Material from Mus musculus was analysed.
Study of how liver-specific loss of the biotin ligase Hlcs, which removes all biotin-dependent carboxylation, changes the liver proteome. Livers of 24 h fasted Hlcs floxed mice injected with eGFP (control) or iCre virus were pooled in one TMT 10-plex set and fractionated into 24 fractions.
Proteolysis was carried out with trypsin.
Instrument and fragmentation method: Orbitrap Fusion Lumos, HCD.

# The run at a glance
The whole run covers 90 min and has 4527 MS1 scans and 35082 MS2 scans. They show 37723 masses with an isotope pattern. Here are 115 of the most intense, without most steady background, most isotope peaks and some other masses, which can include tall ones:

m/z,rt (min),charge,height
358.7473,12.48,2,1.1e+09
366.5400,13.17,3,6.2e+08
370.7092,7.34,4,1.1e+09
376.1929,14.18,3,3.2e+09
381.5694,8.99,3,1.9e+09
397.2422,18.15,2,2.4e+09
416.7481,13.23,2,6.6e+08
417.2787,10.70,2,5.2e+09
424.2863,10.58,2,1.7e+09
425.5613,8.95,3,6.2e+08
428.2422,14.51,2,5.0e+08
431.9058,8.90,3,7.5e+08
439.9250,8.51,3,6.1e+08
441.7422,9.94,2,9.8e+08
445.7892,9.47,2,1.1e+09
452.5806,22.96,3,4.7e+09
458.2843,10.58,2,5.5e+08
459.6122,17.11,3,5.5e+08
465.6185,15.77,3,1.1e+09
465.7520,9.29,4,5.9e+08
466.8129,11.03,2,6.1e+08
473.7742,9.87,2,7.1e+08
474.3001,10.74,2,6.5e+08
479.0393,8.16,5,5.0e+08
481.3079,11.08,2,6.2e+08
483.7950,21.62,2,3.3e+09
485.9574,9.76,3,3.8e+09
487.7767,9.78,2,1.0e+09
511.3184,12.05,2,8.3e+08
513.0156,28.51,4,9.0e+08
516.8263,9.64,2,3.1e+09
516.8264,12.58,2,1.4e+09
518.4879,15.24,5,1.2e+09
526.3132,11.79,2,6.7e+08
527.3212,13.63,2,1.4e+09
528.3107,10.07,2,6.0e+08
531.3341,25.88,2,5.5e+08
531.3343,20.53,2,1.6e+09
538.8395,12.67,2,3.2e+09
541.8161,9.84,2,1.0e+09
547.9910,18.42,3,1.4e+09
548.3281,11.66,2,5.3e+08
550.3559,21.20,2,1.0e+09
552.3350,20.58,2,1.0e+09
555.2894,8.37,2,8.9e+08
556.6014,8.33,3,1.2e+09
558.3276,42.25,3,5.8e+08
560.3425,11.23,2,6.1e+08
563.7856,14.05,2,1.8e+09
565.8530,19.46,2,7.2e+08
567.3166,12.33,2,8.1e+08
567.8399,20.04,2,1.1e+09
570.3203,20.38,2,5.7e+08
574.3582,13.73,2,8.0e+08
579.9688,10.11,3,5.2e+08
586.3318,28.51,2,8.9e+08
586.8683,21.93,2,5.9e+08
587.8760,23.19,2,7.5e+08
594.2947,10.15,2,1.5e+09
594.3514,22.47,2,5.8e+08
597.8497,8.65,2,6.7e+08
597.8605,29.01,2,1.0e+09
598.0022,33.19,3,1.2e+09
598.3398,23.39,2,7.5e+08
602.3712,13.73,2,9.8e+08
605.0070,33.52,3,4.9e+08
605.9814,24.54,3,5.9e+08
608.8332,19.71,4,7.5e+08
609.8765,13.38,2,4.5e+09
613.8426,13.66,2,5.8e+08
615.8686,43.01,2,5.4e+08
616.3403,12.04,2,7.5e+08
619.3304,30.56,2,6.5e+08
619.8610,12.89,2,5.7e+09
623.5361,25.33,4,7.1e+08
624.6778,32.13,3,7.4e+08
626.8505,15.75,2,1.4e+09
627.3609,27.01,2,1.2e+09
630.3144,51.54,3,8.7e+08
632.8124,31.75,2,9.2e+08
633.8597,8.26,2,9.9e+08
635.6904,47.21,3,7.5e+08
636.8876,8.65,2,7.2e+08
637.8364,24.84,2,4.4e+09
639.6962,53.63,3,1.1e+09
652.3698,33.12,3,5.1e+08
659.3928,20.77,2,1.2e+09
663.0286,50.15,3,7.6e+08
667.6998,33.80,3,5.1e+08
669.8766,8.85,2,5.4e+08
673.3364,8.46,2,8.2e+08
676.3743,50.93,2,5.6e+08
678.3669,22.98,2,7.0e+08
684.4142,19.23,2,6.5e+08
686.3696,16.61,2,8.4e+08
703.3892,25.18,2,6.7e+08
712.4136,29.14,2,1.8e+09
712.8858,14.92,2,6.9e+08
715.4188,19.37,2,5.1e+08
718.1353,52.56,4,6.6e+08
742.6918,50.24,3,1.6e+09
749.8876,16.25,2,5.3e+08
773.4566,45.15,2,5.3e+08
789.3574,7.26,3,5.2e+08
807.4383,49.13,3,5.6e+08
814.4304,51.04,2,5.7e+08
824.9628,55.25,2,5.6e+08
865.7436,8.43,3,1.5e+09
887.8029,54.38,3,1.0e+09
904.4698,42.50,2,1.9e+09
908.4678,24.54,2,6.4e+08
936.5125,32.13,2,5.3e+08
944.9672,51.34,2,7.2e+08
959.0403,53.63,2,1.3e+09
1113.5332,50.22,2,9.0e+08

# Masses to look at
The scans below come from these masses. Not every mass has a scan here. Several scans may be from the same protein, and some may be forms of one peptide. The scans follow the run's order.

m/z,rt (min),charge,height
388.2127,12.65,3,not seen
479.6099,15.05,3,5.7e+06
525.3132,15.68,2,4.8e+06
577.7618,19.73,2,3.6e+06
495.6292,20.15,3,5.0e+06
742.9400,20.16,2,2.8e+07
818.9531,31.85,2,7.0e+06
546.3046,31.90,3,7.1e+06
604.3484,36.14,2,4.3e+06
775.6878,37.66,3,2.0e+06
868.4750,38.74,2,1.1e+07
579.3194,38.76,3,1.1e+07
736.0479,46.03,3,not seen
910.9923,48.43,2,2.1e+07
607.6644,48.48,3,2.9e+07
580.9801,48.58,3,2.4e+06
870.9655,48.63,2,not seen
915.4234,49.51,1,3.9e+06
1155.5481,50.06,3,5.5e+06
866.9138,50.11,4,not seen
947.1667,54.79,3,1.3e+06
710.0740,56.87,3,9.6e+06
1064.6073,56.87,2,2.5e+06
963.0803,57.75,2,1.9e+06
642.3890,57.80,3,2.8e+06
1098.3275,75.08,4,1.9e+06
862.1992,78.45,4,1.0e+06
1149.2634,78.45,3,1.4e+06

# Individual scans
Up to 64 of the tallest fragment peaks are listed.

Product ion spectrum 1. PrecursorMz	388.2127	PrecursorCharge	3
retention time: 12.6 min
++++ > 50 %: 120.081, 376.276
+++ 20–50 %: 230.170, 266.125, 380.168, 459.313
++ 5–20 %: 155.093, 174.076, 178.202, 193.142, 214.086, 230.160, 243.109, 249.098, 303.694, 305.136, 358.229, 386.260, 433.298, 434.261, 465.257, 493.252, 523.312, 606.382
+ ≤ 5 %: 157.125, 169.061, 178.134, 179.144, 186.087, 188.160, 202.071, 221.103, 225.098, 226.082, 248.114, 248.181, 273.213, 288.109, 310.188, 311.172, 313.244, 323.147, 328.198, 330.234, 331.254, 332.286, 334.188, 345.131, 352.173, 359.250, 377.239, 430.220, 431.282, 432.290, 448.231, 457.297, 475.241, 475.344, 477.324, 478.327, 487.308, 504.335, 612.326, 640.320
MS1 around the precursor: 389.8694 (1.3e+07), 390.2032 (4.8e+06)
Proposed sequence: HQGGLFM[+15.9949]K[+229.1629]
Match confidence: 99%
Protein: Cytidine monophosphate-N-acetylneuraminic acid hydroxylase (Cmah, Q61419)
Peak labels: imm(F) = 120.08, internal-QG = 186.09, tag ion = 230.17, internal-QGG = 243.11, b2-H2O = 248.11, b2-NH3 = 249.10, b2 = 266.13, b3-H2O = 305.14, b3 = 323.15, a4 = 352.17, y1-NH3 = 359.25, y1 = 376.28, b4 = 380.17, y2-CH4SO = 459.31, a5 = 465.26, b5-H2O = 475.24, b5 = 493.25, y2 = 523.31, y3-CH4SO = 606.38, a6 = 612.33, b6 = 640.32

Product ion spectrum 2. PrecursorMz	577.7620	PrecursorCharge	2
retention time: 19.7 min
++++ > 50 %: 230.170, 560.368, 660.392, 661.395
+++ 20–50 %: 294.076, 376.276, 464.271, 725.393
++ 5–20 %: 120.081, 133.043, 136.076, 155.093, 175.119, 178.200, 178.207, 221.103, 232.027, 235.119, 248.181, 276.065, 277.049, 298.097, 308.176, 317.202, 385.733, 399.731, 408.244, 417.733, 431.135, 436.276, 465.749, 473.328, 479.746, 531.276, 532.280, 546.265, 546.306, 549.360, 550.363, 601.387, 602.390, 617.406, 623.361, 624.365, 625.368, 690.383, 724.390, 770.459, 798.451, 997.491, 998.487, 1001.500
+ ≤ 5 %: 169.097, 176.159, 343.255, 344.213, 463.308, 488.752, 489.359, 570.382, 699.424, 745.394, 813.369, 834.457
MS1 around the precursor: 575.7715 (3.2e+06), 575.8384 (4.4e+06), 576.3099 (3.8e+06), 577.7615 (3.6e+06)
Proposed sequence: [+229.1629]-SFLM[+15.9949]HC[+57.0215]D
Match confidence: 95%
Protein: Cytidine monophosphate-N-acetylneuraminic acid hydroxylase (Cmah, Q61419)
Peak labels: imm(F) = 120.08, imm(C(cam)) = 133.04, tag ion = 230.17, y2-H2O = 276.07, y2 = 294.08, b1 = 317.20, y3 = 431.14, a2 = 436.28, b2 = 464.27, a3 = 549.36, b4-CH4SO = 660.39, b4 = 724.39

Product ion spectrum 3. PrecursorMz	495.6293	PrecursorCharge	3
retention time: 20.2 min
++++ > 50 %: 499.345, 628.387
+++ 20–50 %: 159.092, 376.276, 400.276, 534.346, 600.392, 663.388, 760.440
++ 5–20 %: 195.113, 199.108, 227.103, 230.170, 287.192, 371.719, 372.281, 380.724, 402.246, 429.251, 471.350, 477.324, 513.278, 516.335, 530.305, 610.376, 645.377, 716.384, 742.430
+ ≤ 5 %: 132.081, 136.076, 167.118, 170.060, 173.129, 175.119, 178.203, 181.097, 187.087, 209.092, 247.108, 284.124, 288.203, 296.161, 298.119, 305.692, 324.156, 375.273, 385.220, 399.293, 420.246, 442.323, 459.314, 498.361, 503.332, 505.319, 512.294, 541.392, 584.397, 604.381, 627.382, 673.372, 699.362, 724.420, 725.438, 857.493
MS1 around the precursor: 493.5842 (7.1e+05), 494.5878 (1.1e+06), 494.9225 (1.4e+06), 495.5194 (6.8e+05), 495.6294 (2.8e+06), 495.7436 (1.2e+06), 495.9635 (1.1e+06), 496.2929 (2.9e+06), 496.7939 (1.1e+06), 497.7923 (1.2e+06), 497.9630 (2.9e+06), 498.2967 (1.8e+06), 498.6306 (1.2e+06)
Proposed sequence: [+229.1629]-GIVEPPEGTK[+229.1629]
Match confidence: 99%
Protein: Cytidine monophosphate-N-acetylneuraminic acid hydroxylase (Cmah, Q61419)
Peak labels: internal-PP-CO = 167.12, internal-PP = 195.11, internal-EP-CO = 199.11, internal-EP-H2O = 209.09, internal-EP = 227.10, tag ion = 230.17, internal-PEG = 284.12, b1 = 287.19, internal-EPP = 324.16, y5-H2O++ = 371.72, a2 = 372.28, y1 = 376.28, y5++ = 380.72, b2 = 400.28, y6-H2O++ = 420.25, y6++ = 429.25, y2-H2O = 459.31, a3 = 471.35, y2 = 477.32, b3 = 499.35, y3-H2O = 516.34, y3 = 534.35, a4 = 600.39, b4-H2O = 610.38, b4 = 628.39, y4-H2O = 645.38, y4 = 663.39, b5 = 725.44, y5-H2O = 742.43, y5 = 760.44, y6 = 857.49

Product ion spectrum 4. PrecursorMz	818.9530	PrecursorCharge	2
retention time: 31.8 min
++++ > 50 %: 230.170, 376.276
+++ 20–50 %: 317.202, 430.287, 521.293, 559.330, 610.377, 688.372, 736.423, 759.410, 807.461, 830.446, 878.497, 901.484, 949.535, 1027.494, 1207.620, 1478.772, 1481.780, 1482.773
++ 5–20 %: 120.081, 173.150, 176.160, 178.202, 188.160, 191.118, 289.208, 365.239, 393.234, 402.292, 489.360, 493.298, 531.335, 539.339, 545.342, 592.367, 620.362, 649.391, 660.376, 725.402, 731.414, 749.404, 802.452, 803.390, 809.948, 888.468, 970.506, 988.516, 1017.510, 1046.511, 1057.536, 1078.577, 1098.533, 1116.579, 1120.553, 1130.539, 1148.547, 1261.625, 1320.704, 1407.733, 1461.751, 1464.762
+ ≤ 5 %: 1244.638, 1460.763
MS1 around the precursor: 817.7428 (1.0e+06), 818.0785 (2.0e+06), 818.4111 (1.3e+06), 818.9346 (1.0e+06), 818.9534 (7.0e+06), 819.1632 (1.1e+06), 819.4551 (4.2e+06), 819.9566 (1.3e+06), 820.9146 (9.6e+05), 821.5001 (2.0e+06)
Proposed sequence: [+229.1629]-SIEEAAASC[+57.0215]IK[+229.1629]
Match confidence: 99%
Protein: Acetyl-coenzyme A thioesterase (Acot12, Q9DBK0)
Peak labels: tag ion = 230.17, a1 = 289.21, b1 = 317.20, y1 = 376.28, a2 = 402.29, b2 = 430.29, y2 = 489.36, a3 = 531.34, b3 = 559.33, y3 = 649.39, a4 = 660.38, b4 = 688.37, a5 = 731.41, y4 = 736.42, b5 = 759.41, a6 = 802.45, y5 = 807.46, precursor-H2O++ = 809.95, b6 = 830.45, y6 = 878.50, b7 = 901.48, y7 = 949.54, b8-H2O = 970.51, b8 = 988.52, y8 = 1078.58, a9 = 1120.55, b9-H2O = 1130.54, b9 = 1148.55, y9 = 1207.62, b10 = 1261.63, y10 = 1320.70

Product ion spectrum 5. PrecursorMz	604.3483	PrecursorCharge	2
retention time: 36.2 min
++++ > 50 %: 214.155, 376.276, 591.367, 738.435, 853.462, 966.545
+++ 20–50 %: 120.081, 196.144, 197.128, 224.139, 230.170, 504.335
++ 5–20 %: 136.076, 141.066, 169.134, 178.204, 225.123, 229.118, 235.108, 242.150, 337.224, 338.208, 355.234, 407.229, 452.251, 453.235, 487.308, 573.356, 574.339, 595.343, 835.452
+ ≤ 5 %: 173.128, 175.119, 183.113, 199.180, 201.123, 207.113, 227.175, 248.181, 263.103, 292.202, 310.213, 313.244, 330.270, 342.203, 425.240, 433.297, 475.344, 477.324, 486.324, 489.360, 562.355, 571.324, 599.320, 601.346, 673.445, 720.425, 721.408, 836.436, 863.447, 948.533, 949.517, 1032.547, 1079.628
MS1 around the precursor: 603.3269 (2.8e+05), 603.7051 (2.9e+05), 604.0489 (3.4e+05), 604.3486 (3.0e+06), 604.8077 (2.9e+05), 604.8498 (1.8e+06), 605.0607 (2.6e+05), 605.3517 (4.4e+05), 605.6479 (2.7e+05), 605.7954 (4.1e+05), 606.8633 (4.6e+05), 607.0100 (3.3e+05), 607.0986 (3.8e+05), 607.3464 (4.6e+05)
Proposed sequence: QLLDFSQK[+229.1629]
Match confidence: 99%
Protein: Exportin-1 (Xpo1, Q6P5F9)
Peak labels: imm(F) = 120.08, internal-LL-CO = 199.18, internal-LD-CO = 201.12, internal-FS-CO = 207.11, a2 = 214.16, b2-H2O = 224.14, b2-NH3 = 225.12, internal-LL = 227.18, internal-LD = 229.12, tag ion = 230.17, internal-FS = 235.11, b2 = 242.15, internal-DF = 263.10, b3-H2O = 337.22, b3-NH3 = 338.21, internal-LLD = 342.20, b3 = 355.23, y1 = 376.28, b4-H2O = 452.25, b4-NH3 = 453.24, y2-H2O = 486.32, y2-NH3 = 487.31, y2 = 504.34, y3-H2O = 573.36, y3-NH3 = 574.34, y3 = 591.37, precursor-H2O++ = 595.34, b5-H2O = 599.32, y4-H2O = 720.43, y4-NH3 = 721.41, y4 = 738.44, y5-H2O = 835.45, y5-NH3 = 836.44, y5 = 853.46, y6-H2O = 948.53, y6-NH3 = 949.52, y6 = 966.55, y7 = 1079.63

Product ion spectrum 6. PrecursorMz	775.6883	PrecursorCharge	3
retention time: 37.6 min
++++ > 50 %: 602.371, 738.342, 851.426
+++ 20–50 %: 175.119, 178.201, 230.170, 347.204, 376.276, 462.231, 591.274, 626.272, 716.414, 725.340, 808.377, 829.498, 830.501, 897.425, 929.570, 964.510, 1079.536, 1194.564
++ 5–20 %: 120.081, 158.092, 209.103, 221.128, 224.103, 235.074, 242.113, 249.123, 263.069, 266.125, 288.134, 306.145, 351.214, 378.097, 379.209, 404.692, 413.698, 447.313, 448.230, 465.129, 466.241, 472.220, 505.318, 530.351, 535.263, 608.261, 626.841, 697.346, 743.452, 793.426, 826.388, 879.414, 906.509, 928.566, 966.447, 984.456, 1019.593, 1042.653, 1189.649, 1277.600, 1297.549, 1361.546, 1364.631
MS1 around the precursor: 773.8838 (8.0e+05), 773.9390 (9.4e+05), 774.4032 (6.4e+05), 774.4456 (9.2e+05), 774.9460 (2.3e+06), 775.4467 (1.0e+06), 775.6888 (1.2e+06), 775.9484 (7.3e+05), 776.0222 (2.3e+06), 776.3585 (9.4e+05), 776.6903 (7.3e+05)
Proposed sequence: HAGISC[+57.0215]VTASM[+15.9949]DDILFEDTAR
Match confidence: 99%
Protein: Acetyl-coenzyme A thioesterase (Acot12, Q9DBK0)
Peak labels: imm(F) = 120.08, y1-NH3 = 158.09, y1 = 175.12, b2 = 209.10, internal-SM[+15.9949] = 235.07, internal-M[+15.9949]D = 263.07, b3 = 266.13, y3 = 347.20, a4 = 351.21, internal-M[+15.9949]DD = 378.10, b4 = 379.21, b8-H2O++ = 404.69, b8++ = 413.70, b5-H2O = 448.23, y4 = 462.23, internal-SM[+15.9949]DD = 465.13, b5 = 466.24, y5 = 591.27, b6-H2O = 608.26, b6 = 626.27, a7 = 697.35, b7 = 725.34, y6 = 738.34, b8-H2O = 808.38, b8 = 826.39, y7 = 851.43, b9-H2O = 879.41, b9 = 897.43, y8 = 964.51, b10-H2O = 966.45, b10 = 984.46, y9 = 1079.54, y10 = 1194.56, y11-CH4SO = 1277.60, b13-CH4SO = 1297.55, b13 = 1361.55, y12-CH4SO = 1364.63

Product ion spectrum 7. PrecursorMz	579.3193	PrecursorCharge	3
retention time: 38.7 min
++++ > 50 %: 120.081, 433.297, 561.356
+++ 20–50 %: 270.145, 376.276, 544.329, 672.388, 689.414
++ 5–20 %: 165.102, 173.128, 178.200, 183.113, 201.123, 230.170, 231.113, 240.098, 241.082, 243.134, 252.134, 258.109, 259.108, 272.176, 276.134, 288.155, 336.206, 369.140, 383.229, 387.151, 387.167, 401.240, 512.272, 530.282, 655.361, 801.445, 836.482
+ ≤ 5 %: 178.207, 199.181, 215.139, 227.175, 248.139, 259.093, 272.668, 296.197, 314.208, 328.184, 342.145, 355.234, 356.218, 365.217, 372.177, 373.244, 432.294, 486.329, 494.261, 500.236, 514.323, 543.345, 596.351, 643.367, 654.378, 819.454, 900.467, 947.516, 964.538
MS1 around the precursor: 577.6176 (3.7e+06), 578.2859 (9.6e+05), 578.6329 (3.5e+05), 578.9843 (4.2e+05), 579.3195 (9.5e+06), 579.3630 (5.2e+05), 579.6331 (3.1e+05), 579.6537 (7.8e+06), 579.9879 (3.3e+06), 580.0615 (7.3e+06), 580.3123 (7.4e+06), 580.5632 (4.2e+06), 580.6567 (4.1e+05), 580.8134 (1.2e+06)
Proposed sequence: ISSLLEEQFQQGK[+229.1629]
Match confidence: 99%
Protein: Small ribosomal subunit protein eS8 (Rps8, P62242)
Peak labels: imm(F) = 120.08, a2 = 173.13, b2-H2O = 183.11, internal-LL-CO = 199.18, b2 = 201.12, internal-LE-CO = 215.14, internal-LL = 227.18, tag ion = 230.17, internal-EQ-H2O = 240.10, internal-EE-H2O = 241.08, internal-LE = 243.13, internal-QF-CO = 248.14, internal-EQ = 258.11, internal-EE = 259.09, b3-H2O = 270.15, y3-NH3++ = 272.67, internal-QF = 276.13, b3 = 288.16, internal-SLL-H2O = 296.20, internal-SLL = 314.21, internal-LLE = 356.22, internal-EEQ-H2O = 369.14, internal-LEE = 372.18, a4 = 373.24, y1 = 376.28, b4-H2O = 383.23, internal-EEQ = 387.15, b4 = 401.24, y2 = 433.30, a5 = 486.33, internal-LEEQ = 500.24, b5 = 514.32, y3-H2O = 543.35, y3-NH3 = 544.33, y3 = 561.36, b6 = 643.37, y4-NH3 = 672.39, y4 = 689.41, y5-NH3 = 819.45, y5 = 836.48, b8 = 900.47, y6-NH3 = 947.52, y6 = 964.54

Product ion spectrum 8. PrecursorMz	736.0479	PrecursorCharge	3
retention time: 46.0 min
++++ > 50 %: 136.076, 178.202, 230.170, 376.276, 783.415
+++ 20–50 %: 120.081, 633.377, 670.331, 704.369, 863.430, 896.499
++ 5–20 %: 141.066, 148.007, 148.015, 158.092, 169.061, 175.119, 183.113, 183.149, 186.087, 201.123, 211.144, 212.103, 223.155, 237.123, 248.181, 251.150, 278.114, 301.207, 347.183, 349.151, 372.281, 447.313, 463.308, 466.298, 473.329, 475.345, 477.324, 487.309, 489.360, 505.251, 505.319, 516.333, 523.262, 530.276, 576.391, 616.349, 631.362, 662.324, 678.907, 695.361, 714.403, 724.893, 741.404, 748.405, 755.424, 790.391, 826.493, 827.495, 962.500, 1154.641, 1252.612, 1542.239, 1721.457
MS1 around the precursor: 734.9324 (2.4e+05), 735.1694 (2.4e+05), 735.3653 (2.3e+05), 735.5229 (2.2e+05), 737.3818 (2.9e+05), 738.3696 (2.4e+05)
Proposed sequence: HINSAFLIYNAVDDQEK[+229.1629]
Match confidence: 99%
Protein: Acetyl-coenzyme A thioesterase (Acot12, Q9DBK0)
Peak labels: imm(F) = 120.08, imm(Y) = 136.08, internal-NA-CO = 158.09, internal-NA = 186.09, a2 = 223.16, tag ion = 230.17, b2 = 251.15, internal-YN = 278.11, b3-H2O = 347.18, internal-YNA = 349.15, y1 = 376.28, y2-H2O = 487.31, b5-H2O = 505.25, y2 = 505.32, b5 = 523.26, y3-NH3 = 616.35, y3 = 633.38, b6 = 670.33, y4 = 748.41, a7 = 755.42, b7 = 783.42, y5 = 863.43, b8 = 896.50, y6 = 962.50

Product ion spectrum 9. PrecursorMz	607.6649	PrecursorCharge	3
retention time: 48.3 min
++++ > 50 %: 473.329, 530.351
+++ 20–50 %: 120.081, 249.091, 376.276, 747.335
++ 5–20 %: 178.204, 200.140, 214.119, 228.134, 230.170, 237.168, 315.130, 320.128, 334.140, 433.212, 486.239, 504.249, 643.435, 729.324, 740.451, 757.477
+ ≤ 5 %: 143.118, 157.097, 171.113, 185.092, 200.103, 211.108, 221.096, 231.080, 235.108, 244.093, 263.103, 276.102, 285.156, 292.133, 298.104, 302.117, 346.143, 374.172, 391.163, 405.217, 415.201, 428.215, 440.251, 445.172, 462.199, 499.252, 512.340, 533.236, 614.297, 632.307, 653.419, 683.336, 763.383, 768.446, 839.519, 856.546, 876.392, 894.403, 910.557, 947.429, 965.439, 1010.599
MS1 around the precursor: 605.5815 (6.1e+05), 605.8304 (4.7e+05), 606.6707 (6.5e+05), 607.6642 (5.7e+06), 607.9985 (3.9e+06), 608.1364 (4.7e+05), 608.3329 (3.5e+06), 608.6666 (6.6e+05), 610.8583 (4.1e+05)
Proposed sequence: M[+15.9949]TALAQDFAVNLGPK[+229.1629]
Match confidence: 99%
Protein: Carnitine O-palmitoyltransferase 1, liver isoform (Cpt1a, P97742)
Peak labels: imm(F) = 120.08, internal-AV-CO = 143.12, internal-AV = 171.11, b2-CH4SO = 185.09, internal-AQ = 200.10, internal-NL-CO = 200.14, internal-VN = 214.12, a2 = 221.10, internal-NL = 228.13, tag ion = 230.17, b2-H2O = 231.08, internal-DF-CO = 235.11, y2++ = 237.17, internal-QD = 244.09, b2 = 249.09, internal-DF = 263.10, internal-AVN = 285.16, a3 = 292.13, b3-H2O = 302.12, internal-AQD = 315.13, b3 = 320.13, internal-DFA = 334.14, y1 = 376.28, internal-QDF = 391.16, a4 = 405.22, b4-H2O = 415.20, internal-LAQD = 428.22, b4 = 433.21, b5-CH4SO = 440.25, internal-AQDF = 462.20, y2 = 473.33, b5-H2O = 486.24, b5 = 504.25, y3-H2O = 512.34, y3 = 530.35, b6-H2O = 614.30, b6 = 632.31, y4 = 643.44, b7-CH4SO = 683.34, b7-H2O = 729.32, y5-NH3 = 740.45, b7 = 747.34, y5 = 757.48, y6-NH3 = 839.52, y6 = 856.55, b8-H2O = 876.39, b8 = 894.40, y7-NH3 = 910.56, b9-H2O = 947.43, b9 = 965.44

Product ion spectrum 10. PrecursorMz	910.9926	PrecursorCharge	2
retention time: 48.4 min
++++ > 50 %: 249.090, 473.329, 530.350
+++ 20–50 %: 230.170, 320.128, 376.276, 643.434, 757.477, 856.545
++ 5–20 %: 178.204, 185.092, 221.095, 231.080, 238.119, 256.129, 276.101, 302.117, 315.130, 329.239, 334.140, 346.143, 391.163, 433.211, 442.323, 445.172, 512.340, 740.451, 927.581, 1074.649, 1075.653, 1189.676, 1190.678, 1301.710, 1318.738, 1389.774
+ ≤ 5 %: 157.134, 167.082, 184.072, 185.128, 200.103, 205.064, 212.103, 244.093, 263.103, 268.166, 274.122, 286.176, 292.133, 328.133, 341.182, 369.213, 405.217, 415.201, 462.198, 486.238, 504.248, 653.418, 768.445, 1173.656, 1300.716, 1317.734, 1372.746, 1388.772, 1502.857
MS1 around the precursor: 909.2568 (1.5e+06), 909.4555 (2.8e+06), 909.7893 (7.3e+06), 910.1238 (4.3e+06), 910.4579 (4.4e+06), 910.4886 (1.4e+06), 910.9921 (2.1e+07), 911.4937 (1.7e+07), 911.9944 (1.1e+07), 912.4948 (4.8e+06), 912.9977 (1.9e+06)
Same neutral mass as scan 9, in a different charge state and at about the same time. Recurring here: scan 9's b4, b5, y1, y2, y3, y4, y5 and y6.
Proposed sequence: M[+15.9949]TALAQDFAVNLGPK[+229.1629]
Match confidence: 99%
Protein: Carnitine O-palmitoyltransferase 1, liver isoform (Cpt1a, P97742)
Peak labels: internal-AL-CO = 157.13, b2-CH4SO = 185.09, internal-AL = 185.13, internal-AQ = 200.10, a2 = 221.10, tag ion = 230.17, b2-H2O = 231.08, internal-QD = 244.09, b2 = 249.09, b3-CH4SO = 256.13, internal-DF = 263.10, internal-LGP = 268.17, internal-TAL = 286.18, a3 = 292.13, b3-H2O = 302.12, internal-AQD = 315.13, b3 = 320.13, internal-DFA = 334.14, b4-CH4SO = 369.21, y1 = 376.28, internal-QDF = 391.16, a4 = 405.22, b4-H2O = 415.20, b4 = 433.21, internal-AQDF = 462.20, y2 = 473.33, b5-H2O = 486.24, b5 = 504.25, y3-H2O = 512.34, y3 = 530.35, y4 = 643.43, y5-NH3 = 740.45, y5 = 757.48, y6 = 856.55, y7 = 927.58, y8 = 1074.65, y9 = 1189.68, y10-NH3 = 1300.72, y10-NH3 13C = 1301.71, y10 = 1317.73, y11 = 1388.77

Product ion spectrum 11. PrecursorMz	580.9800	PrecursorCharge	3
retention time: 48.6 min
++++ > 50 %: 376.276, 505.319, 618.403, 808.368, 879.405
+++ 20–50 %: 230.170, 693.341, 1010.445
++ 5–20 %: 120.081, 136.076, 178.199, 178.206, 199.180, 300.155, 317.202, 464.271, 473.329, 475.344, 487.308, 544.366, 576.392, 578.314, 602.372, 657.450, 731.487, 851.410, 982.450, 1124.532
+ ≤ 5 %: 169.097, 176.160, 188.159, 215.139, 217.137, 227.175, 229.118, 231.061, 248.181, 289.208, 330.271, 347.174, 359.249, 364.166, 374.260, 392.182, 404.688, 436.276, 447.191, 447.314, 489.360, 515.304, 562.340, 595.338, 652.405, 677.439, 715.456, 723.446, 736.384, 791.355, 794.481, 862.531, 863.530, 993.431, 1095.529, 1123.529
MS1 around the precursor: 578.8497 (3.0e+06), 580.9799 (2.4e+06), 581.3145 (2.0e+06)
Proposed sequence: [+229.1629]-SFNDDAMLIEK[+229.1629]
Match confidence: 99%
Protein: Methylcrotonoyl-CoA carboxylase subunit alpha, mitochondrial (Mccc1, Q99MR8)
Peak labels: imm(F) = 120.08, internal-LI-CO = 199.18, internal-LI = 227.18, tag ion = 230.17, internal-DD = 231.06, a1 = 289.21, b1 = 317.20, y1-NH3 = 359.25, y1 = 376.28, a2 = 436.28, b2 = 464.27, y2-H2O = 487.31, y2 = 505.32, b3 = 578.31, y3 = 618.40, b4 = 693.34, y4 = 731.49, b5 = 808.37, a6 = 851.41, y5 = 862.53, y5 13C = 863.53, b6 = 879.41, a7 = 982.45, b7 = 1010.45, a8 = 1095.53, b8 = 1123.53

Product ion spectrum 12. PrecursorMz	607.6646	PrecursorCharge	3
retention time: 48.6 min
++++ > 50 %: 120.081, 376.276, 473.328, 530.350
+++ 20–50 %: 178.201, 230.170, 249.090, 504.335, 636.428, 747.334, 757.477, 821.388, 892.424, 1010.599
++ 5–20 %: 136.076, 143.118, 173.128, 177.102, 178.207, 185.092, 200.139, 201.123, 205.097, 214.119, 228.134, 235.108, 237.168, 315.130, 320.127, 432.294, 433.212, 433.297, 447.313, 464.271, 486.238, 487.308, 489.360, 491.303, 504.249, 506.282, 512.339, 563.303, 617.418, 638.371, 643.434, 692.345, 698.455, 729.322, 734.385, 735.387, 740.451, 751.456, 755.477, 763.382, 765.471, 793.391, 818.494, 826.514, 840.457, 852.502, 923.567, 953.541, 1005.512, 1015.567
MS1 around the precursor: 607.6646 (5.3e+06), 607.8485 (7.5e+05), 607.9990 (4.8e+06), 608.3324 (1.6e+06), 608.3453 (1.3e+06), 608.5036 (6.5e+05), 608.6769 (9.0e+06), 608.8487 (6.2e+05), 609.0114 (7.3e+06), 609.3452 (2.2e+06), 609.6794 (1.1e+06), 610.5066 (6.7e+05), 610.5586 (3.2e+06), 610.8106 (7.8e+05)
Same precursor as scan 9 and at about the same time. The peaks in common include that scan's b5, b7, y1, y2, y2++, y3, y4 and y5.
Proposed sequence: M[+15.9949]TALAQDFAVNLGPK[+229.1629]
Match confidence: 99%
Protein: Carnitine O-palmitoyltransferase 1, liver isoform (Cpt1a, P97742)
Peak labels: imm(F) = 120.08, b2-CH4SO = 185.09, internal-NL-CO = 200.14, internal-VN = 214.12, internal-NL = 228.13, tag ion = 230.17, y2++ = 237.17, b2 = 249.09, internal-AQD = 315.13, b3 = 320.13, y1 = 376.28, b4 = 433.21, y2 = 473.33, b5-H2O = 486.24, b5 = 504.25, y3-H2O = 512.34, y3 = 530.35, y4 = 643.43, b7-H2O = 729.32, y5-NH3 = 740.45, b7 = 747.33, y5 = 757.48

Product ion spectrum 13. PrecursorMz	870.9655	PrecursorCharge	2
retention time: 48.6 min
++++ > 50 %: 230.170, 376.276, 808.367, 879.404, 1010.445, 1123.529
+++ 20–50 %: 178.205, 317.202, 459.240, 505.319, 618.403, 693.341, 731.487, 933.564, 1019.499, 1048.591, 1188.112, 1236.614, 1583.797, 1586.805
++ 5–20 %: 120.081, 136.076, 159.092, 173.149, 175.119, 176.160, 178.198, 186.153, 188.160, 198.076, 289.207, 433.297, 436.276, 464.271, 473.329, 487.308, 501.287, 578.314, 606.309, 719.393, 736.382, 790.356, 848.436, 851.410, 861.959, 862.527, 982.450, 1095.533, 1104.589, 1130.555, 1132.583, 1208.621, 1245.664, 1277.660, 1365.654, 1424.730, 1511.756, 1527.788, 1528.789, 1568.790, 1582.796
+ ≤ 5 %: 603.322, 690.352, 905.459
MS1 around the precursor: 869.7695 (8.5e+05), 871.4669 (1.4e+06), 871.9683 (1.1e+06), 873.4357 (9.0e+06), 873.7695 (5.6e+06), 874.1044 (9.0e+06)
Same neutral mass as scan 11, at another charge and at about the same time. Recurring here: that scan's b6, b7, b8, y1, y2, y3, y4 and y5.
Proposed sequence: [+229.1629]-SFNDDAMLIEK[+229.1629]
Match confidence: 99%
Protein: Methylcrotonoyl-CoA carboxylase subunit alpha, mitochondrial (Mccc1, Q99MR8)
Peak labels: imm(F) = 120.08, tag ion = 230.17, a1 = 289.21, b1 = 317.20, y1 = 376.28, a2 = 436.28, b2 = 464.27, y2-H2O = 487.31, y2 = 505.32, b3 = 578.31, y3 = 618.40, b4 = 693.34, y4 = 731.49, b5-H2O = 790.36, b5 = 808.37, a6 = 851.41, precursor-H2O++ = 861.96, y5 = 862.53, b6 = 879.40, y6 = 933.56, a7 = 982.45, b7 = 1010.45, y7 = 1048.59, a8 = 1095.53, b8 = 1123.53, a9 = 1208.62, b9 = 1236.61, y9 = 1277.66, b10 = 1365.65, y10 = 1424.73

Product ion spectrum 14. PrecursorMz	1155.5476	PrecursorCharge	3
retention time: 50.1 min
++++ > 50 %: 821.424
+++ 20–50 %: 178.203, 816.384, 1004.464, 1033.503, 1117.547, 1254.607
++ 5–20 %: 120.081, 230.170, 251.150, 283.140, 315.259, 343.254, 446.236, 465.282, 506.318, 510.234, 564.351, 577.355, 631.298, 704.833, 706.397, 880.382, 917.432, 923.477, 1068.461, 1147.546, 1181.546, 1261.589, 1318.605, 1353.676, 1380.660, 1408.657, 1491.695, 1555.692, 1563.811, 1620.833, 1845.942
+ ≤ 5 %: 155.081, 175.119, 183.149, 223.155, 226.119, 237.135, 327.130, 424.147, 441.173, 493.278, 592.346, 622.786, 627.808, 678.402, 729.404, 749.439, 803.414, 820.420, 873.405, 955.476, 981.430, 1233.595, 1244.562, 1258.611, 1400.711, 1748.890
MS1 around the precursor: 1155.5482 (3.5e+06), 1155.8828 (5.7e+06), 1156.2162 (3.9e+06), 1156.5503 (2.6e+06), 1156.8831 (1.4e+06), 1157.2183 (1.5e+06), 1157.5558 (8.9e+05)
Proposed sequence: [+229.1629]-IYAEDPDNNFM[+15.9949]PGAGPLVHLSTPSADM[+15.9949]STR
Match confidence: 99%
Protein: Methylcrotonoyl-CoA carboxylase subunit alpha, mitochondrial (Mccc1, Q99MR8)
Peak labels: imm(F) = 120.08, internal-PG = 155.08, y1 = 175.12, internal-HL-CO = 223.16, internal-PGA = 226.12, tag ion = 230.17, internal-VH = 237.14, internal-HL = 251.15, internal-PGAG = 283.14, a1 = 315.26, internal-PDN = 327.13, b1 = 343.25, internal-PDNN = 441.17, y4-CH4SO = 446.24, internal-PGAGPL = 493.28, b2 = 506.32, y4 = 510.23, b3 = 577.36, a4 = 678.40, b4 = 706.40, b5-H2O = 803.41, y8-CH4SO = 816.38, b5 = 821.42, y8 = 880.38, y9-CH4SO = 917.43, y19-CH4SO++ = 923.48, y19++ = 955.48, y9 = 981.43, y10-CH4SO = 1004.46, b7 = 1033.50, y10 = 1068.46, y11-CH4SO = 1117.55, b8 = 1147.55, y11 = 1181.55, b21-H2O++ = 1233.60, b9-NH3 = 1244.56, y12-CH4SO = 1254.61, b9 = 1261.59, y12 = 1318.61, y13-CH4SO = 1353.68, a10 = 1380.66, b10 = 1408.66, b11-CH4SO = 1491.70, b11 = 1555.69, y15-CH4SO = 1563.81, y16-CH4SO = 1620.83, y18-CH4SO = 1748.89, y19-CH4SO = 1845.94

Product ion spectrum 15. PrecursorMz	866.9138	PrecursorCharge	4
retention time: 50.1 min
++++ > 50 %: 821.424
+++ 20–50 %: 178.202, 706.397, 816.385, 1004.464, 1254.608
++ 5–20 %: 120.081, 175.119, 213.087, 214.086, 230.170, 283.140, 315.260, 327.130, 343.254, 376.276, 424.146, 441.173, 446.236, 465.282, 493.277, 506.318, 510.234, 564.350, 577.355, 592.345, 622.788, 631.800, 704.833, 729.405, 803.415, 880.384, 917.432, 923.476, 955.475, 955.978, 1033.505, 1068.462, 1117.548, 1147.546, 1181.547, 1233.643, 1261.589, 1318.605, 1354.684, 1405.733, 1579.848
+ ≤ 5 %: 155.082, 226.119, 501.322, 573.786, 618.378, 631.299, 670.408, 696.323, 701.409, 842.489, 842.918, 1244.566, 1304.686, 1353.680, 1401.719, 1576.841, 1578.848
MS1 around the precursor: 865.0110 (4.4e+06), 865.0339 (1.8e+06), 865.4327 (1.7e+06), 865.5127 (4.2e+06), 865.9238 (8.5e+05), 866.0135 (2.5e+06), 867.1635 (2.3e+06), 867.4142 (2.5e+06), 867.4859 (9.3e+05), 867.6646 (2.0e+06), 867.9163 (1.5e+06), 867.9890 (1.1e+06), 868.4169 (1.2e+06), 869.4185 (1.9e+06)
Same neutral mass as scan 14, in a different charge state and at about the same time. The peaks in common include scan 14's b9, y1, y4, y8, y10, y11, y12 and y19++.
Proposed sequence: [+229.1629]-IYAEDPDNNFM[+15.9949]PGAGPLVHLSTPSADM[+15.9949]STR
Match confidence: 99%
Protein: Methylcrotonoyl-CoA carboxylase subunit alpha, mitochondrial (Mccc1, Q99MR8)
Peak labels: imm(F) = 120.08, internal-PG = 155.08, y1 = 175.12, internal-DP = 213.09, internal-PGA = 226.12, tag ion = 230.17, internal-PGAG = 283.14, a1 = 315.26, internal-PDN = 327.13, b1 = 343.25, internal-PDNN = 441.17, y4-CH4SO = 446.24, internal-PGAGPL = 493.28, b2 = 506.32, y4 = 510.23, b3 = 577.36, b4 = 706.40, b5-H2O = 803.42, y8-CH4SO = 816.39, b5 = 821.42, y16++ = 842.92, y8 = 880.38, y9-CH4SO = 917.43, y19-CH4SO++ = 923.48, y19++ = 955.48, y19++ 13C = 955.98, y10-CH4SO = 1004.46, b7 = 1033.51, y10 = 1068.46, y11-CH4SO = 1117.55, b8 = 1147.55, y11 = 1181.55, b9-NH3 = 1244.57, y12-CH4SO = 1254.61, b9 = 1261.59, y12 = 1318.61, y13-CH4SO = 1353.68, y13-CH4SO 13C = 1354.68

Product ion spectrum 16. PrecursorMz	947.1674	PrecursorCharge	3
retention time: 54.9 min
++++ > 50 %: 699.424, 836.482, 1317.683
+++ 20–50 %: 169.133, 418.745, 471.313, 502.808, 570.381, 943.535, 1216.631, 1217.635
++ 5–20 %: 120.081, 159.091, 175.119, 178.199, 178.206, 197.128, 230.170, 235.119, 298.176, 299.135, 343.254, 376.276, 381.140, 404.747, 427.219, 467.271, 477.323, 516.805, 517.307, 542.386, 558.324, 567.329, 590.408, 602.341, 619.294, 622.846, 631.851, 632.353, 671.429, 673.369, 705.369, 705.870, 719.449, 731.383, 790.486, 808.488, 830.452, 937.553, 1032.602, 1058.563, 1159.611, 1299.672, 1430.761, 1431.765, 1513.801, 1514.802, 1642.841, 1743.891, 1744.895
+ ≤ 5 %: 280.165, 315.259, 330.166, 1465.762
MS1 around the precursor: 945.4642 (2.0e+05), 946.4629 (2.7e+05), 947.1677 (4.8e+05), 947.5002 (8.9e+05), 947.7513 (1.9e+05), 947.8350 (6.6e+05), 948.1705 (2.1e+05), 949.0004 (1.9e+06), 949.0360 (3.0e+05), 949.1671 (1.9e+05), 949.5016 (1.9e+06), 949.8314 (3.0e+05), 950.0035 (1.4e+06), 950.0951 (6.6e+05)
Proposed sequence: [+229.1629]-LQVEHPVTEM[+15.9949]ITGTDLVEWQLR
Match confidence: 99%
Protein: Methylcrotonoyl-CoA carboxylase subunit alpha, mitochondrial (Mccc1, Q99MR8)
Peak labels: imm(W) = 159.09, internal-PV-CO = 169.13, y1 = 175.12, internal-PV = 197.13, tag ion = 230.17, internal-HP = 235.12, internal-PVT-H2O = 280.17, internal-PVT = 298.18, a1 = 315.26, internal-VTE = 330.17, b1 = 343.25, b5++ = 418.75, internal-PVTE = 427.22, b6++ = 467.27, b2 = 471.31, b7++ = 516.81, b7++ 13C = 517.31, a3 = 542.39, b8-H2O++ = 558.32, b8++ = 567.33, b3 = 570.38, y4 = 602.34, b9-H2O++ = 622.85, b9++ = 631.85, b9++ 13C = 632.35, a4 = 671.43, b4 = 699.42, b10++ = 705.37, b10++ 13C = 705.87, y5 = 731.38, a5 = 808.49, y6 = 830.45, b5 = 836.48, y7 = 943.54, b7 = 1032.60, y8 = 1058.56, y9 = 1159.61, y10 = 1216.63, y10 13C = 1217.64, y11-H2O = 1299.67, y11 = 1317.68, y12 = 1430.76, y12 13C = 1431.77, y13-CH4SO = 1513.80, y13-CH4SO 13C = 1514.80, y14-CH4SO = 1642.84, y15-CH4SO = 1743.89, y15-CH4SO 13C = 1744.90

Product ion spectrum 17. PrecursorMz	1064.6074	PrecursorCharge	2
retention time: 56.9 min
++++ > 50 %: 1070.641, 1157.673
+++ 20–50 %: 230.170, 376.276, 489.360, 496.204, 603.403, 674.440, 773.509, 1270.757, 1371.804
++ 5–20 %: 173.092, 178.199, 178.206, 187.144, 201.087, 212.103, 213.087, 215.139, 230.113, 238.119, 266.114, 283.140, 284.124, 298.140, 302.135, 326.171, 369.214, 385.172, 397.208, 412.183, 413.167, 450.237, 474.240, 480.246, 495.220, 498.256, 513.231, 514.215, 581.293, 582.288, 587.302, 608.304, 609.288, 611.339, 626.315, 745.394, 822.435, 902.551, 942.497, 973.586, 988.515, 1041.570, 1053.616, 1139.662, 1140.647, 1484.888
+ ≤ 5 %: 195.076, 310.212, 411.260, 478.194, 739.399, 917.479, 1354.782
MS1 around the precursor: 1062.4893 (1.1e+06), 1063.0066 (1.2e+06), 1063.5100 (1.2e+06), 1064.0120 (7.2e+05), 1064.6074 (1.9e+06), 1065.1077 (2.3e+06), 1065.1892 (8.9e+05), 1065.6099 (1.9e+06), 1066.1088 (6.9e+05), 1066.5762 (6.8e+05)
Proposed sequence: QTAETLLTLSPAEVANLK[+229.1629]
Match confidence: 99%
Protein: Cytidine monophosphate-N-acetylneuraminic acid hydroxylase (Cmah, Q61419)
Peak labels: internal-TA = 173.09, internal-TL-CO = 187.14, internal-AE = 201.09, b2-H2O = 212.10, b2-NH3 = 213.09, internal-TL = 215.14, b2 = 230.11, tag ion = 230.17, b3-H2O = 283.14, b3-NH3 = 284.12, internal-PAE = 298.14, internal-TAE = 302.14, internal-LSPA = 369.21, y1 = 376.28, internal-SPAE = 385.17, internal-PAEV = 397.21, b4-H2O = 412.18, b4-NH3 = 413.17, y2 = 489.36, b5-H2O = 513.23, b5-NH3 = 514.22, internal-PAEVAN = 582.29, y3 = 603.40, b6-H2O = 626.32, y4 = 674.44, b7-H2O = 739.40, y5 = 773.51, y6 = 902.55, y7 = 973.59, y8-NH3 = 1053.62, y8 = 1070.64, y9-H2O = 1139.66, y9-NH3 = 1140.65, y9 = 1157.67, y10 = 1270.76, y11-NH3 = 1354.78, y11 = 1371.80, y12 = 1484.89

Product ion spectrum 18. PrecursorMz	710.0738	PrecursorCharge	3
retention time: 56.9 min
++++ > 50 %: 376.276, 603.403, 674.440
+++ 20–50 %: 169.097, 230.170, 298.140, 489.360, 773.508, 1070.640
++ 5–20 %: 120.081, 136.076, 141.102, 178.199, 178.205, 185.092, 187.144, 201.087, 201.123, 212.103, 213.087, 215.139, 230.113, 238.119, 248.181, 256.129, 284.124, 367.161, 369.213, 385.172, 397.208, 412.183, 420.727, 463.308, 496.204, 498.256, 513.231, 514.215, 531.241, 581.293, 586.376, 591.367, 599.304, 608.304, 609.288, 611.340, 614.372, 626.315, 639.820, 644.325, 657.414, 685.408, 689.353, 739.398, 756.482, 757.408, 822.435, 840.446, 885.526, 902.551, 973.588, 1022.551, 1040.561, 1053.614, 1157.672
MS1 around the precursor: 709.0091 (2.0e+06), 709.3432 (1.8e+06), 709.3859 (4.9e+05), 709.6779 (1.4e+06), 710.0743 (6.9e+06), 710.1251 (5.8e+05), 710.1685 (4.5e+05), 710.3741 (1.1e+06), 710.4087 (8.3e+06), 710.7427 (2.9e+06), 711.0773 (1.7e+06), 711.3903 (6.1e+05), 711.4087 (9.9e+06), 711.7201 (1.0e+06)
The same neutral mass as scan 17, at another charge and at about the same time. Shared peaks include that scan's y2, y3, y4, y5, y6, y7, y8 and y9.
Proposed sequence: QTAETLLTLSPAEVANLK[+229.1629]
Match confidence: 99%
Protein: Cytidine monophosphate-N-acetylneuraminic acid hydroxylase (Cmah, Q61419)
Peak labels: internal-PA-CO = 141.10, internal-PA = 169.10, internal-SP = 185.09, internal-TL-CO = 187.14, internal-AE = 201.09, internal-LS = 201.12, b2-H2O = 212.10, b2-NH3 = 213.09, internal-TL = 215.14, b2 = 230.11, tag ion = 230.17, internal-SPA-H2O = 238.12, internal-SPA = 256.13, b3-NH3 = 284.12, internal-PAE = 298.14, internal-LSPA = 369.21, y1 = 376.28, internal-SPAE = 385.17, internal-PAEV = 397.21, b4-H2O = 412.18, y2 = 489.36, b5-H2O = 513.23, b5-NH3 = 514.22, b5 = 531.24, y3-NH3 = 586.38, y3 = 603.40, b6-H2O = 626.32, b6 = 644.33, y4-NH3 = 657.41, y4 = 674.44, b7-H2O = 739.40, y5-NH3 = 756.48, b7 = 757.41, y5 = 773.51, b8-H2O = 840.45, y6-NH3 = 885.53, y6 = 902.55, y7 = 973.59, b10-H2O = 1040.56, y8-NH3 = 1053.61, y8 = 1070.64, y9 = 1157.67

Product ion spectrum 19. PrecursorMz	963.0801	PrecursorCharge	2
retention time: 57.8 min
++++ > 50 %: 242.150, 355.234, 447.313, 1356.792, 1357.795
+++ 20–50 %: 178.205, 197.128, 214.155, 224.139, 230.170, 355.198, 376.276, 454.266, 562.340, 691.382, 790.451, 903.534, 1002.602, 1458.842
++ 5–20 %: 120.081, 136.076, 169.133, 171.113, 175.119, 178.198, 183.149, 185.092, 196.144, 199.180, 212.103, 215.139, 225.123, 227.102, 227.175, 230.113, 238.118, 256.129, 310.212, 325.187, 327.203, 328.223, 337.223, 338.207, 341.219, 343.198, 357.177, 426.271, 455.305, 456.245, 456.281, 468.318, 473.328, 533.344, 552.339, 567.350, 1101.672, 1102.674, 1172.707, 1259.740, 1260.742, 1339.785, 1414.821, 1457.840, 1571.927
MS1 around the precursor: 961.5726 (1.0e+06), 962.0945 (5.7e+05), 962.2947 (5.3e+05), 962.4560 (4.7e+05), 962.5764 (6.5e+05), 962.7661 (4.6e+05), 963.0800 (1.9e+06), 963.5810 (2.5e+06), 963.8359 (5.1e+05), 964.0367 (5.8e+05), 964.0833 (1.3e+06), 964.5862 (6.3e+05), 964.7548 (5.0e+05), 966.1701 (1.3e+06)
Proposed sequence: QLLLTPSAVVIVEDAK[+229.1629]
Match confidence: 99%
Protein: Unconventional myosin-Ic (Myo1c, Q9WTI7)
Peak labels: internal-AV = 171.11, internal-PS = 185.09, internal-LT-H2O = 197.13, internal-LL-CO = 199.18, a2 = 214.16, internal-LT = 215.14, b2-H2O = 224.14, b2-NH3 = 225.12, internal-LL = 227.18, tag ion = 230.17, internal-PSA-H2O = 238.12, b2 = 242.15, internal-PSA = 256.13, internal-LLT-H2O = 310.21, internal-LLT = 328.22, b3-H2O = 337.22, b3-NH3 = 338.21, internal-PSAV = 355.20, b3 = 355.23, internal-TPSA = 357.18, y1 = 376.28, y2 = 447.31, internal-PSAVV = 454.27, b4 = 468.32, b5-NH3 = 552.34, y3 = 562.34, internal-PSAVVI = 567.35, y4 = 691.38, y5 = 790.45, y6 = 903.53, y7 = 1002.60, y8 = 1101.67, y8 13C = 1102.67, y9 = 1172.71, y10 = 1259.74, y10 13C = 1260.74, y11 = 1356.79, y12 = 1457.84

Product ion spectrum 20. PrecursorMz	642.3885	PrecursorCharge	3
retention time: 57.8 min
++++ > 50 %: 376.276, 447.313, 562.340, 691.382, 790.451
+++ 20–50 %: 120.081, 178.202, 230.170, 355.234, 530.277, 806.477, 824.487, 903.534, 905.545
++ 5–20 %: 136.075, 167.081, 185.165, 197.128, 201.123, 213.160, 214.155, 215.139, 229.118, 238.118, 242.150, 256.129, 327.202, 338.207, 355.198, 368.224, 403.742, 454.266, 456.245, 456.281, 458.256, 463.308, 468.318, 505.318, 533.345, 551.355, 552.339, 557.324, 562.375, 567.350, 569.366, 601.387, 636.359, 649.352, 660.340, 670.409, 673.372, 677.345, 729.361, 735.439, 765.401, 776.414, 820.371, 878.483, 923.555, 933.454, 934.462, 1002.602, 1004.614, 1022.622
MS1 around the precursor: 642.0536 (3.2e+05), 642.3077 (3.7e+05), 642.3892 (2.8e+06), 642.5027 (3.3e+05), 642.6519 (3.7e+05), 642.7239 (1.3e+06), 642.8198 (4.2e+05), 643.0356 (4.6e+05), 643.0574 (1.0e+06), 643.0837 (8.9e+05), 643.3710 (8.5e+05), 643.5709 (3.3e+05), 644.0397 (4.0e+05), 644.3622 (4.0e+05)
The same neutral mass as scan 19, in a different charge state and at about the same time. Shared peaks include scan 19's b4, y1, y2, y3, y4, y5, y6 and y7.
Proposed sequence: QLLLTPSAVVIVEDAK[+229.1629]
Match confidence: 99%
Protein: Unconventional myosin-Ic (Myo1c, Q9WTI7)
Peak labels: internal-VI-CO = 185.17, internal-LT-H2O = 197.13, internal-VE-CO = 201.12, internal-VI = 213.16, a2 = 214.16, internal-LT = 215.14, internal-VE = 229.12, tag ion = 230.17, internal-PSA-H2O = 238.12, b2 = 242.15, internal-PSA = 256.13, b3-NH3 = 338.21, internal-PSAV = 355.20, b3 = 355.23, y1 = 376.28, y2 = 447.31, internal-PSAVV = 454.27, b4 = 468.32, b5-H2O = 551.36, b5-NH3 = 552.34, y3 = 562.34, internal-PSAVVI = 567.35, b5 = 569.37, y4-H2O = 673.37, y4 = 691.38, b7-H2O = 735.44, y5 = 790.45, b8-H2O = 806.48, b8 = 824.49, y6 = 903.53, b9-H2O = 905.55, b9 = 923.56, y7 = 1002.60, b10-H2O = 1004.61, b10 = 1022.62

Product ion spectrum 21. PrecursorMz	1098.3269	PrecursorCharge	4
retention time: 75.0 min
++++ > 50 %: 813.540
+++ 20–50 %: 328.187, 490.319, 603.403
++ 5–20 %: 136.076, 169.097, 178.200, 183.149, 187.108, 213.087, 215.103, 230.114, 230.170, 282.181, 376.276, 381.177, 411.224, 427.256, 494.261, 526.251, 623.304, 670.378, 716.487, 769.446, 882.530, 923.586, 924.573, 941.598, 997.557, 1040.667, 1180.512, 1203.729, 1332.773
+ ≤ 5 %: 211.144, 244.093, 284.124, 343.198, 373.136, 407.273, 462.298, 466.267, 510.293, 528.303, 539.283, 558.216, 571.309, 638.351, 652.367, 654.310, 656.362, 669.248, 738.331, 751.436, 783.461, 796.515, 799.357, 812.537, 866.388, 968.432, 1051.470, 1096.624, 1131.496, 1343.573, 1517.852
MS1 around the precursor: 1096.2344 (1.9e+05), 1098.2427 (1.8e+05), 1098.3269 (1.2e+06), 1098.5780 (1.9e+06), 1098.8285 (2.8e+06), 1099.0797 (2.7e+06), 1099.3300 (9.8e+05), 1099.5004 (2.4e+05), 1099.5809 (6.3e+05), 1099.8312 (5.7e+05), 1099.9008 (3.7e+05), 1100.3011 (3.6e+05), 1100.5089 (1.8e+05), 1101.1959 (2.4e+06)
Proposed sequence: DVLVTQLLDVLNNEEAQLPDPAIEDQGQEYVQPILNK[+229.1629]
Match confidence: 99%
Protein: Transport and Golgi organization 2 homolog (Tango2, P54797)
Peak labels: imm(Y) = 136.08, internal-PA = 169.10, internal-LP-CO = 183.15, a2 = 187.11, internal-LP = 211.14, internal-PD = 213.09, b2 = 215.10, internal-TQ = 230.11, tag ion = 230.17, internal-NE = 244.09, internal-PAI = 282.18, internal-DPA = 284.12, b3 = 328.19, internal-TQL = 343.20, internal-NEE = 373.14, y1 = 376.28, internal-PDPA = 381.18, y5++ = 407.27, internal-PAIE = 411.22, b4 = 427.26, y2 = 490.32, internal-PDPAI = 494.26, b5-H2O = 510.29, internal-PAIED = 526.25, b5 = 528.30, y3 = 603.40, internal-PDPAIE = 623.30, b6-H2O = 638.35, internal-PAIEDQ = 654.31, b6 = 656.36, y4 = 716.49, b7-H2O = 751.44, b7 = 769.45, y5-NH3 = 796.52, y5 = 813.54, b8 = 882.53, y6-NH3 = 924.57, y6 = 941.60, b9 = 997.56, y7 = 1040.67, b10 = 1096.62, y8 = 1203.73, y9 = 1332.77, y11 = 1517.85

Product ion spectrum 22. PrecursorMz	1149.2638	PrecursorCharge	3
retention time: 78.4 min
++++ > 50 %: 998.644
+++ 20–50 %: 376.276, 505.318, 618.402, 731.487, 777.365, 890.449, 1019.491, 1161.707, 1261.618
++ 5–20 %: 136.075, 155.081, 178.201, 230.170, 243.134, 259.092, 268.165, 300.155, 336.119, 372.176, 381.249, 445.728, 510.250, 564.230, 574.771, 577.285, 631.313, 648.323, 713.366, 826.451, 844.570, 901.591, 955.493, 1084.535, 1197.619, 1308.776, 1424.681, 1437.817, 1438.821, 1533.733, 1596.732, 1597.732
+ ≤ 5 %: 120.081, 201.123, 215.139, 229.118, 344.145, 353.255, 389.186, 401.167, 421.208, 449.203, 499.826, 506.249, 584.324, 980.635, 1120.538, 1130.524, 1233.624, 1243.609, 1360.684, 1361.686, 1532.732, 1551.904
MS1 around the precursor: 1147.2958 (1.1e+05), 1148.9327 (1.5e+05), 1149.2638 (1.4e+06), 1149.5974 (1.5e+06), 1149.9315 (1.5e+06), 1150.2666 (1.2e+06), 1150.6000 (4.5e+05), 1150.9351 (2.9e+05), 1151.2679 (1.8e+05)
Proposed sequence: [+229.1629]-EM[+15.9949]AAELEELYGDIDALEFYPGLLLEK[+229.1629]
Match confidence: 99%
Protein: Prostaglandin G/H synthase 1 (Ptgs1, P22437)
Peak labels: imm(F) = 120.08, imm(Y) = 136.08, internal-PG = 155.08, internal-DI-CO = 201.12, internal-EL-CO = 215.14, internal-DI = 229.12, tag ion = 230.17, internal-EL = 243.13, internal-EE = 259.09, internal-PGL = 268.17, internal-IDA = 300.16, internal-YGD = 336.12, internal-DID = 344.15, internal-ELE = 372.18, y1 = 376.28, internal-PGLL = 381.25, internal-GDID = 401.17, internal-LYGD = 449.20, y7++ = 499.83, y2 = 505.32, b2 = 506.25, b3 = 577.29, b4-CH4SO = 584.32, y3 = 618.40, b4 = 648.32, b5-CH4SO = 713.37, y4 = 731.49, b5 = 777.37, b6-CH4SO = 826.45, y5 = 844.57, b6 = 890.45, y6 = 901.59, b7-CH4SO = 955.49, y7-H2O = 980.64, y7 = 998.64, b7 = 1019.49, b8-CH4SO = 1084.54, b8-H2O = 1130.52, y8 = 1161.71, b9-CH4SO = 1197.62, a9 = 1233.62, b9-H2O = 1243.61, b9 = 1261.62, y9 = 1308.78, b10-CH4SO = 1360.68, b10-CH4SO 13C = 1361.69, b10 = 1424.68, y10 = 1437.82, y10 13C = 1438.82, b12-CH4SO = 1532.73, b12-CH4SO 13C = 1533.73, b12 = 1596.73, b12 13C = 1597.73

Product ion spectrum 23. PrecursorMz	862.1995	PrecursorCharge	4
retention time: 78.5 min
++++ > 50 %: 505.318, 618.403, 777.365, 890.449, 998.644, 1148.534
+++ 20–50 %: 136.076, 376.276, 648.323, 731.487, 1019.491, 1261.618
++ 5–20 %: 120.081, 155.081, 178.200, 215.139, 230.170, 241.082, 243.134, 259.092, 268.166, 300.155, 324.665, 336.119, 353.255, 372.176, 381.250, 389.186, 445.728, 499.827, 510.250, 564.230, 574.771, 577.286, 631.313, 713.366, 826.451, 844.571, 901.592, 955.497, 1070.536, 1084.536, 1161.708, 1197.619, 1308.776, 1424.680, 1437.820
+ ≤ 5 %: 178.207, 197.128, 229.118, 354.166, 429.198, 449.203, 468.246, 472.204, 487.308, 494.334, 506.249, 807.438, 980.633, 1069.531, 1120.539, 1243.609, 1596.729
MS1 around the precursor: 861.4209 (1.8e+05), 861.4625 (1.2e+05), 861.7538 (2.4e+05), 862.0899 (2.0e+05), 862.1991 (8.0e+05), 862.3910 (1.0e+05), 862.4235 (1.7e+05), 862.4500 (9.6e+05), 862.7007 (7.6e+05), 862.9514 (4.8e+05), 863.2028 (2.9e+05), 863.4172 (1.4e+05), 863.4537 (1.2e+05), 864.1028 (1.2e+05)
Same neutral mass as scan 22, at another charge and at about the same time. Recurring here: scan 22's y4, y5, y6, y7, y7++, y8, y9 and y10.
Proposed sequence: [+229.1629]-EM[+15.9949]AAELEELYGDIDALEFYPGLLLEK[+229.1629]
Match confidence: 99%
Protein: Prostaglandin G/H synthase 1 (Ptgs1, P22437)
Peak labels: imm(F) = 120.08, imm(Y) = 136.08, internal-PG = 155.08, internal-EL-CO = 215.14, internal-DI = 229.12, tag ion = 230.17, internal-EE-H2O = 241.08, internal-EL = 243.13, internal-EE = 259.09, internal-PGL = 268.17, internal-IDA = 300.16, internal-YGD = 336.12, internal-ELE-H2O = 354.17, internal-ELE = 372.18, y1 = 376.28, internal-PGLL = 381.25, internal-DALE = 429.20, internal-LYGD = 449.20, y2-H2O = 487.31, internal-PGLLL = 494.33, y7++ = 499.83, y2 = 505.32, b2 = 506.25, b3 = 577.29, y3 = 618.40, b4 = 648.32, b5-CH4SO = 713.37, y4 = 731.49, b5 = 777.37, b6-CH4SO = 826.45, y5 = 844.57, b6 = 890.45, y6 = 901.59, b7-CH4SO = 955.50, y7-H2O = 980.63, y7 = 998.64, b7 = 1019.49, b8-CH4SO = 1084.54, a8 = 1120.54, b8 = 1148.53, y8 = 1161.71, b9-CH4SO = 1197.62, b9-H2O = 1243.61, b9 = 1261.62, y9 = 1308.78, b10 = 1424.68, y10 = 1437.82, b12 = 1596.73

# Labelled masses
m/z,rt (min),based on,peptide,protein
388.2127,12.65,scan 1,HQGGLFM[+15.9949]K[+229.1629],Cmah
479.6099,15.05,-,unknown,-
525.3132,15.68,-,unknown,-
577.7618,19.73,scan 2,[+229.1629]-SFLM[+15.9949]HC[+57.0215]D,Cmah
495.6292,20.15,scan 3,[+229.1629]-GIVEPPEGTK[+229.1629],Cmah
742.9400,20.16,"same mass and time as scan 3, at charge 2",[+229.1629]-GIVEPPEGTK[+229.1629],Cmah
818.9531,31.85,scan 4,[+229.1629]-SIEEAAASC[+57.0215]IK[+229.1629],Acot12
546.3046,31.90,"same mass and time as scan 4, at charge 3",[+229.1629]-SIEEAAASC[+57.0215]IK[+229.1629],Acot12
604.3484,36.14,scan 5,QLLDFSQK[+229.1629],Xpo1
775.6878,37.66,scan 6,HAGISC[+57.0215]VTASM[+15.9949]DDILFEDTAR,Acot12
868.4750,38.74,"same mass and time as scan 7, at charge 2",ISSLLEEQFQQGK[+229.1629],Rps8
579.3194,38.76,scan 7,ISSLLEEQFQQGK[+229.1629],Rps8
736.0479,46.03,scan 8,HINSAFLIYNAVDDQEK[+229.1629],Acot12
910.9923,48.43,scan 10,M[+15.9949]TALAQDFAVNLGPK[+229.1629],Cpt1a
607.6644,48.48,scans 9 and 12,M[+15.9949]TALAQDFAVNLGPK[+229.1629],Cpt1a
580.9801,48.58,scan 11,[+229.1629]-SFNDDAMLIEK[+229.1629],Mccc1
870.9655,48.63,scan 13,[+229.1629]-SFNDDAMLIEK[+229.1629],Mccc1
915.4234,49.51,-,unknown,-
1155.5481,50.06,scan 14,[+229.1629]-IYAEDPDNNFM[+15.9949]PGAGPLVHLSTPSADM[+15.9949]STR,Mccc1
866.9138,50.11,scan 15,[+229.1629]-IYAEDPDNNFM[+15.9949]PGAGPLVHLSTPSADM[+15.9949]STR,Mccc1
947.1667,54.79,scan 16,[+229.1629]-LQVEHPVTEM[+15.9949]ITGTDLVEWQLR,Mccc1
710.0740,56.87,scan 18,QTAETLLTLSPAEVANLK[+229.1629],Cmah
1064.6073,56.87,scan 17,QTAETLLTLSPAEVANLK[+229.1629],Cmah
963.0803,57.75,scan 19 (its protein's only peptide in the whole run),QLLLTPSAVVIVEDAK[+229.1629],Myo1c (rests on one peptide)
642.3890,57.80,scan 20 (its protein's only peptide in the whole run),QLLLTPSAVVIVEDAK[+229.1629],Myo1c (rests on one peptide)
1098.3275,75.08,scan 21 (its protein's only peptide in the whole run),DVLVTQLLDVLNNEEAQLPDPAIEDQGQEYVQPILNK[+229.1629],Tango2 (rests on one peptide)
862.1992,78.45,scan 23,[+229.1629]-EM[+15.9949]AAELEELYGDIDALEFYPGLLLEK[+229.1629],Ptgs1
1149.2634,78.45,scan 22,[+229.1629]-EM[+15.9949]AAELEELYGDIDALEFYPGLLLEK[+229.1629],Ptgs1

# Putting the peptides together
- Scans 1, 2, 3, 17 and 18: 4 peptides of Cytidine monophosphate-N-acetylneuraminic acid hydroxylase (Cmah, Q61419). These scans cover residues 6-23, 56-63, 419-428 and 571-577 of its 577 residues.
- Scans 4, 6 and 8: 3 peptides of Acetyl-coenzyme A thioesterase (Acot12, Q9DBK0). These scans cover residues 47-67, 281-297 and 532-542 of its 556 residues.
- Scans 11, 13, 14, 15 and 16: 3 peptides of Methylcrotonoyl-CoA carboxylase subunit alpha, mitochondrial (Mccc1, Q99MR8). These scans cover residues 234-244, 336-357 and 382-411 of its 717 residues.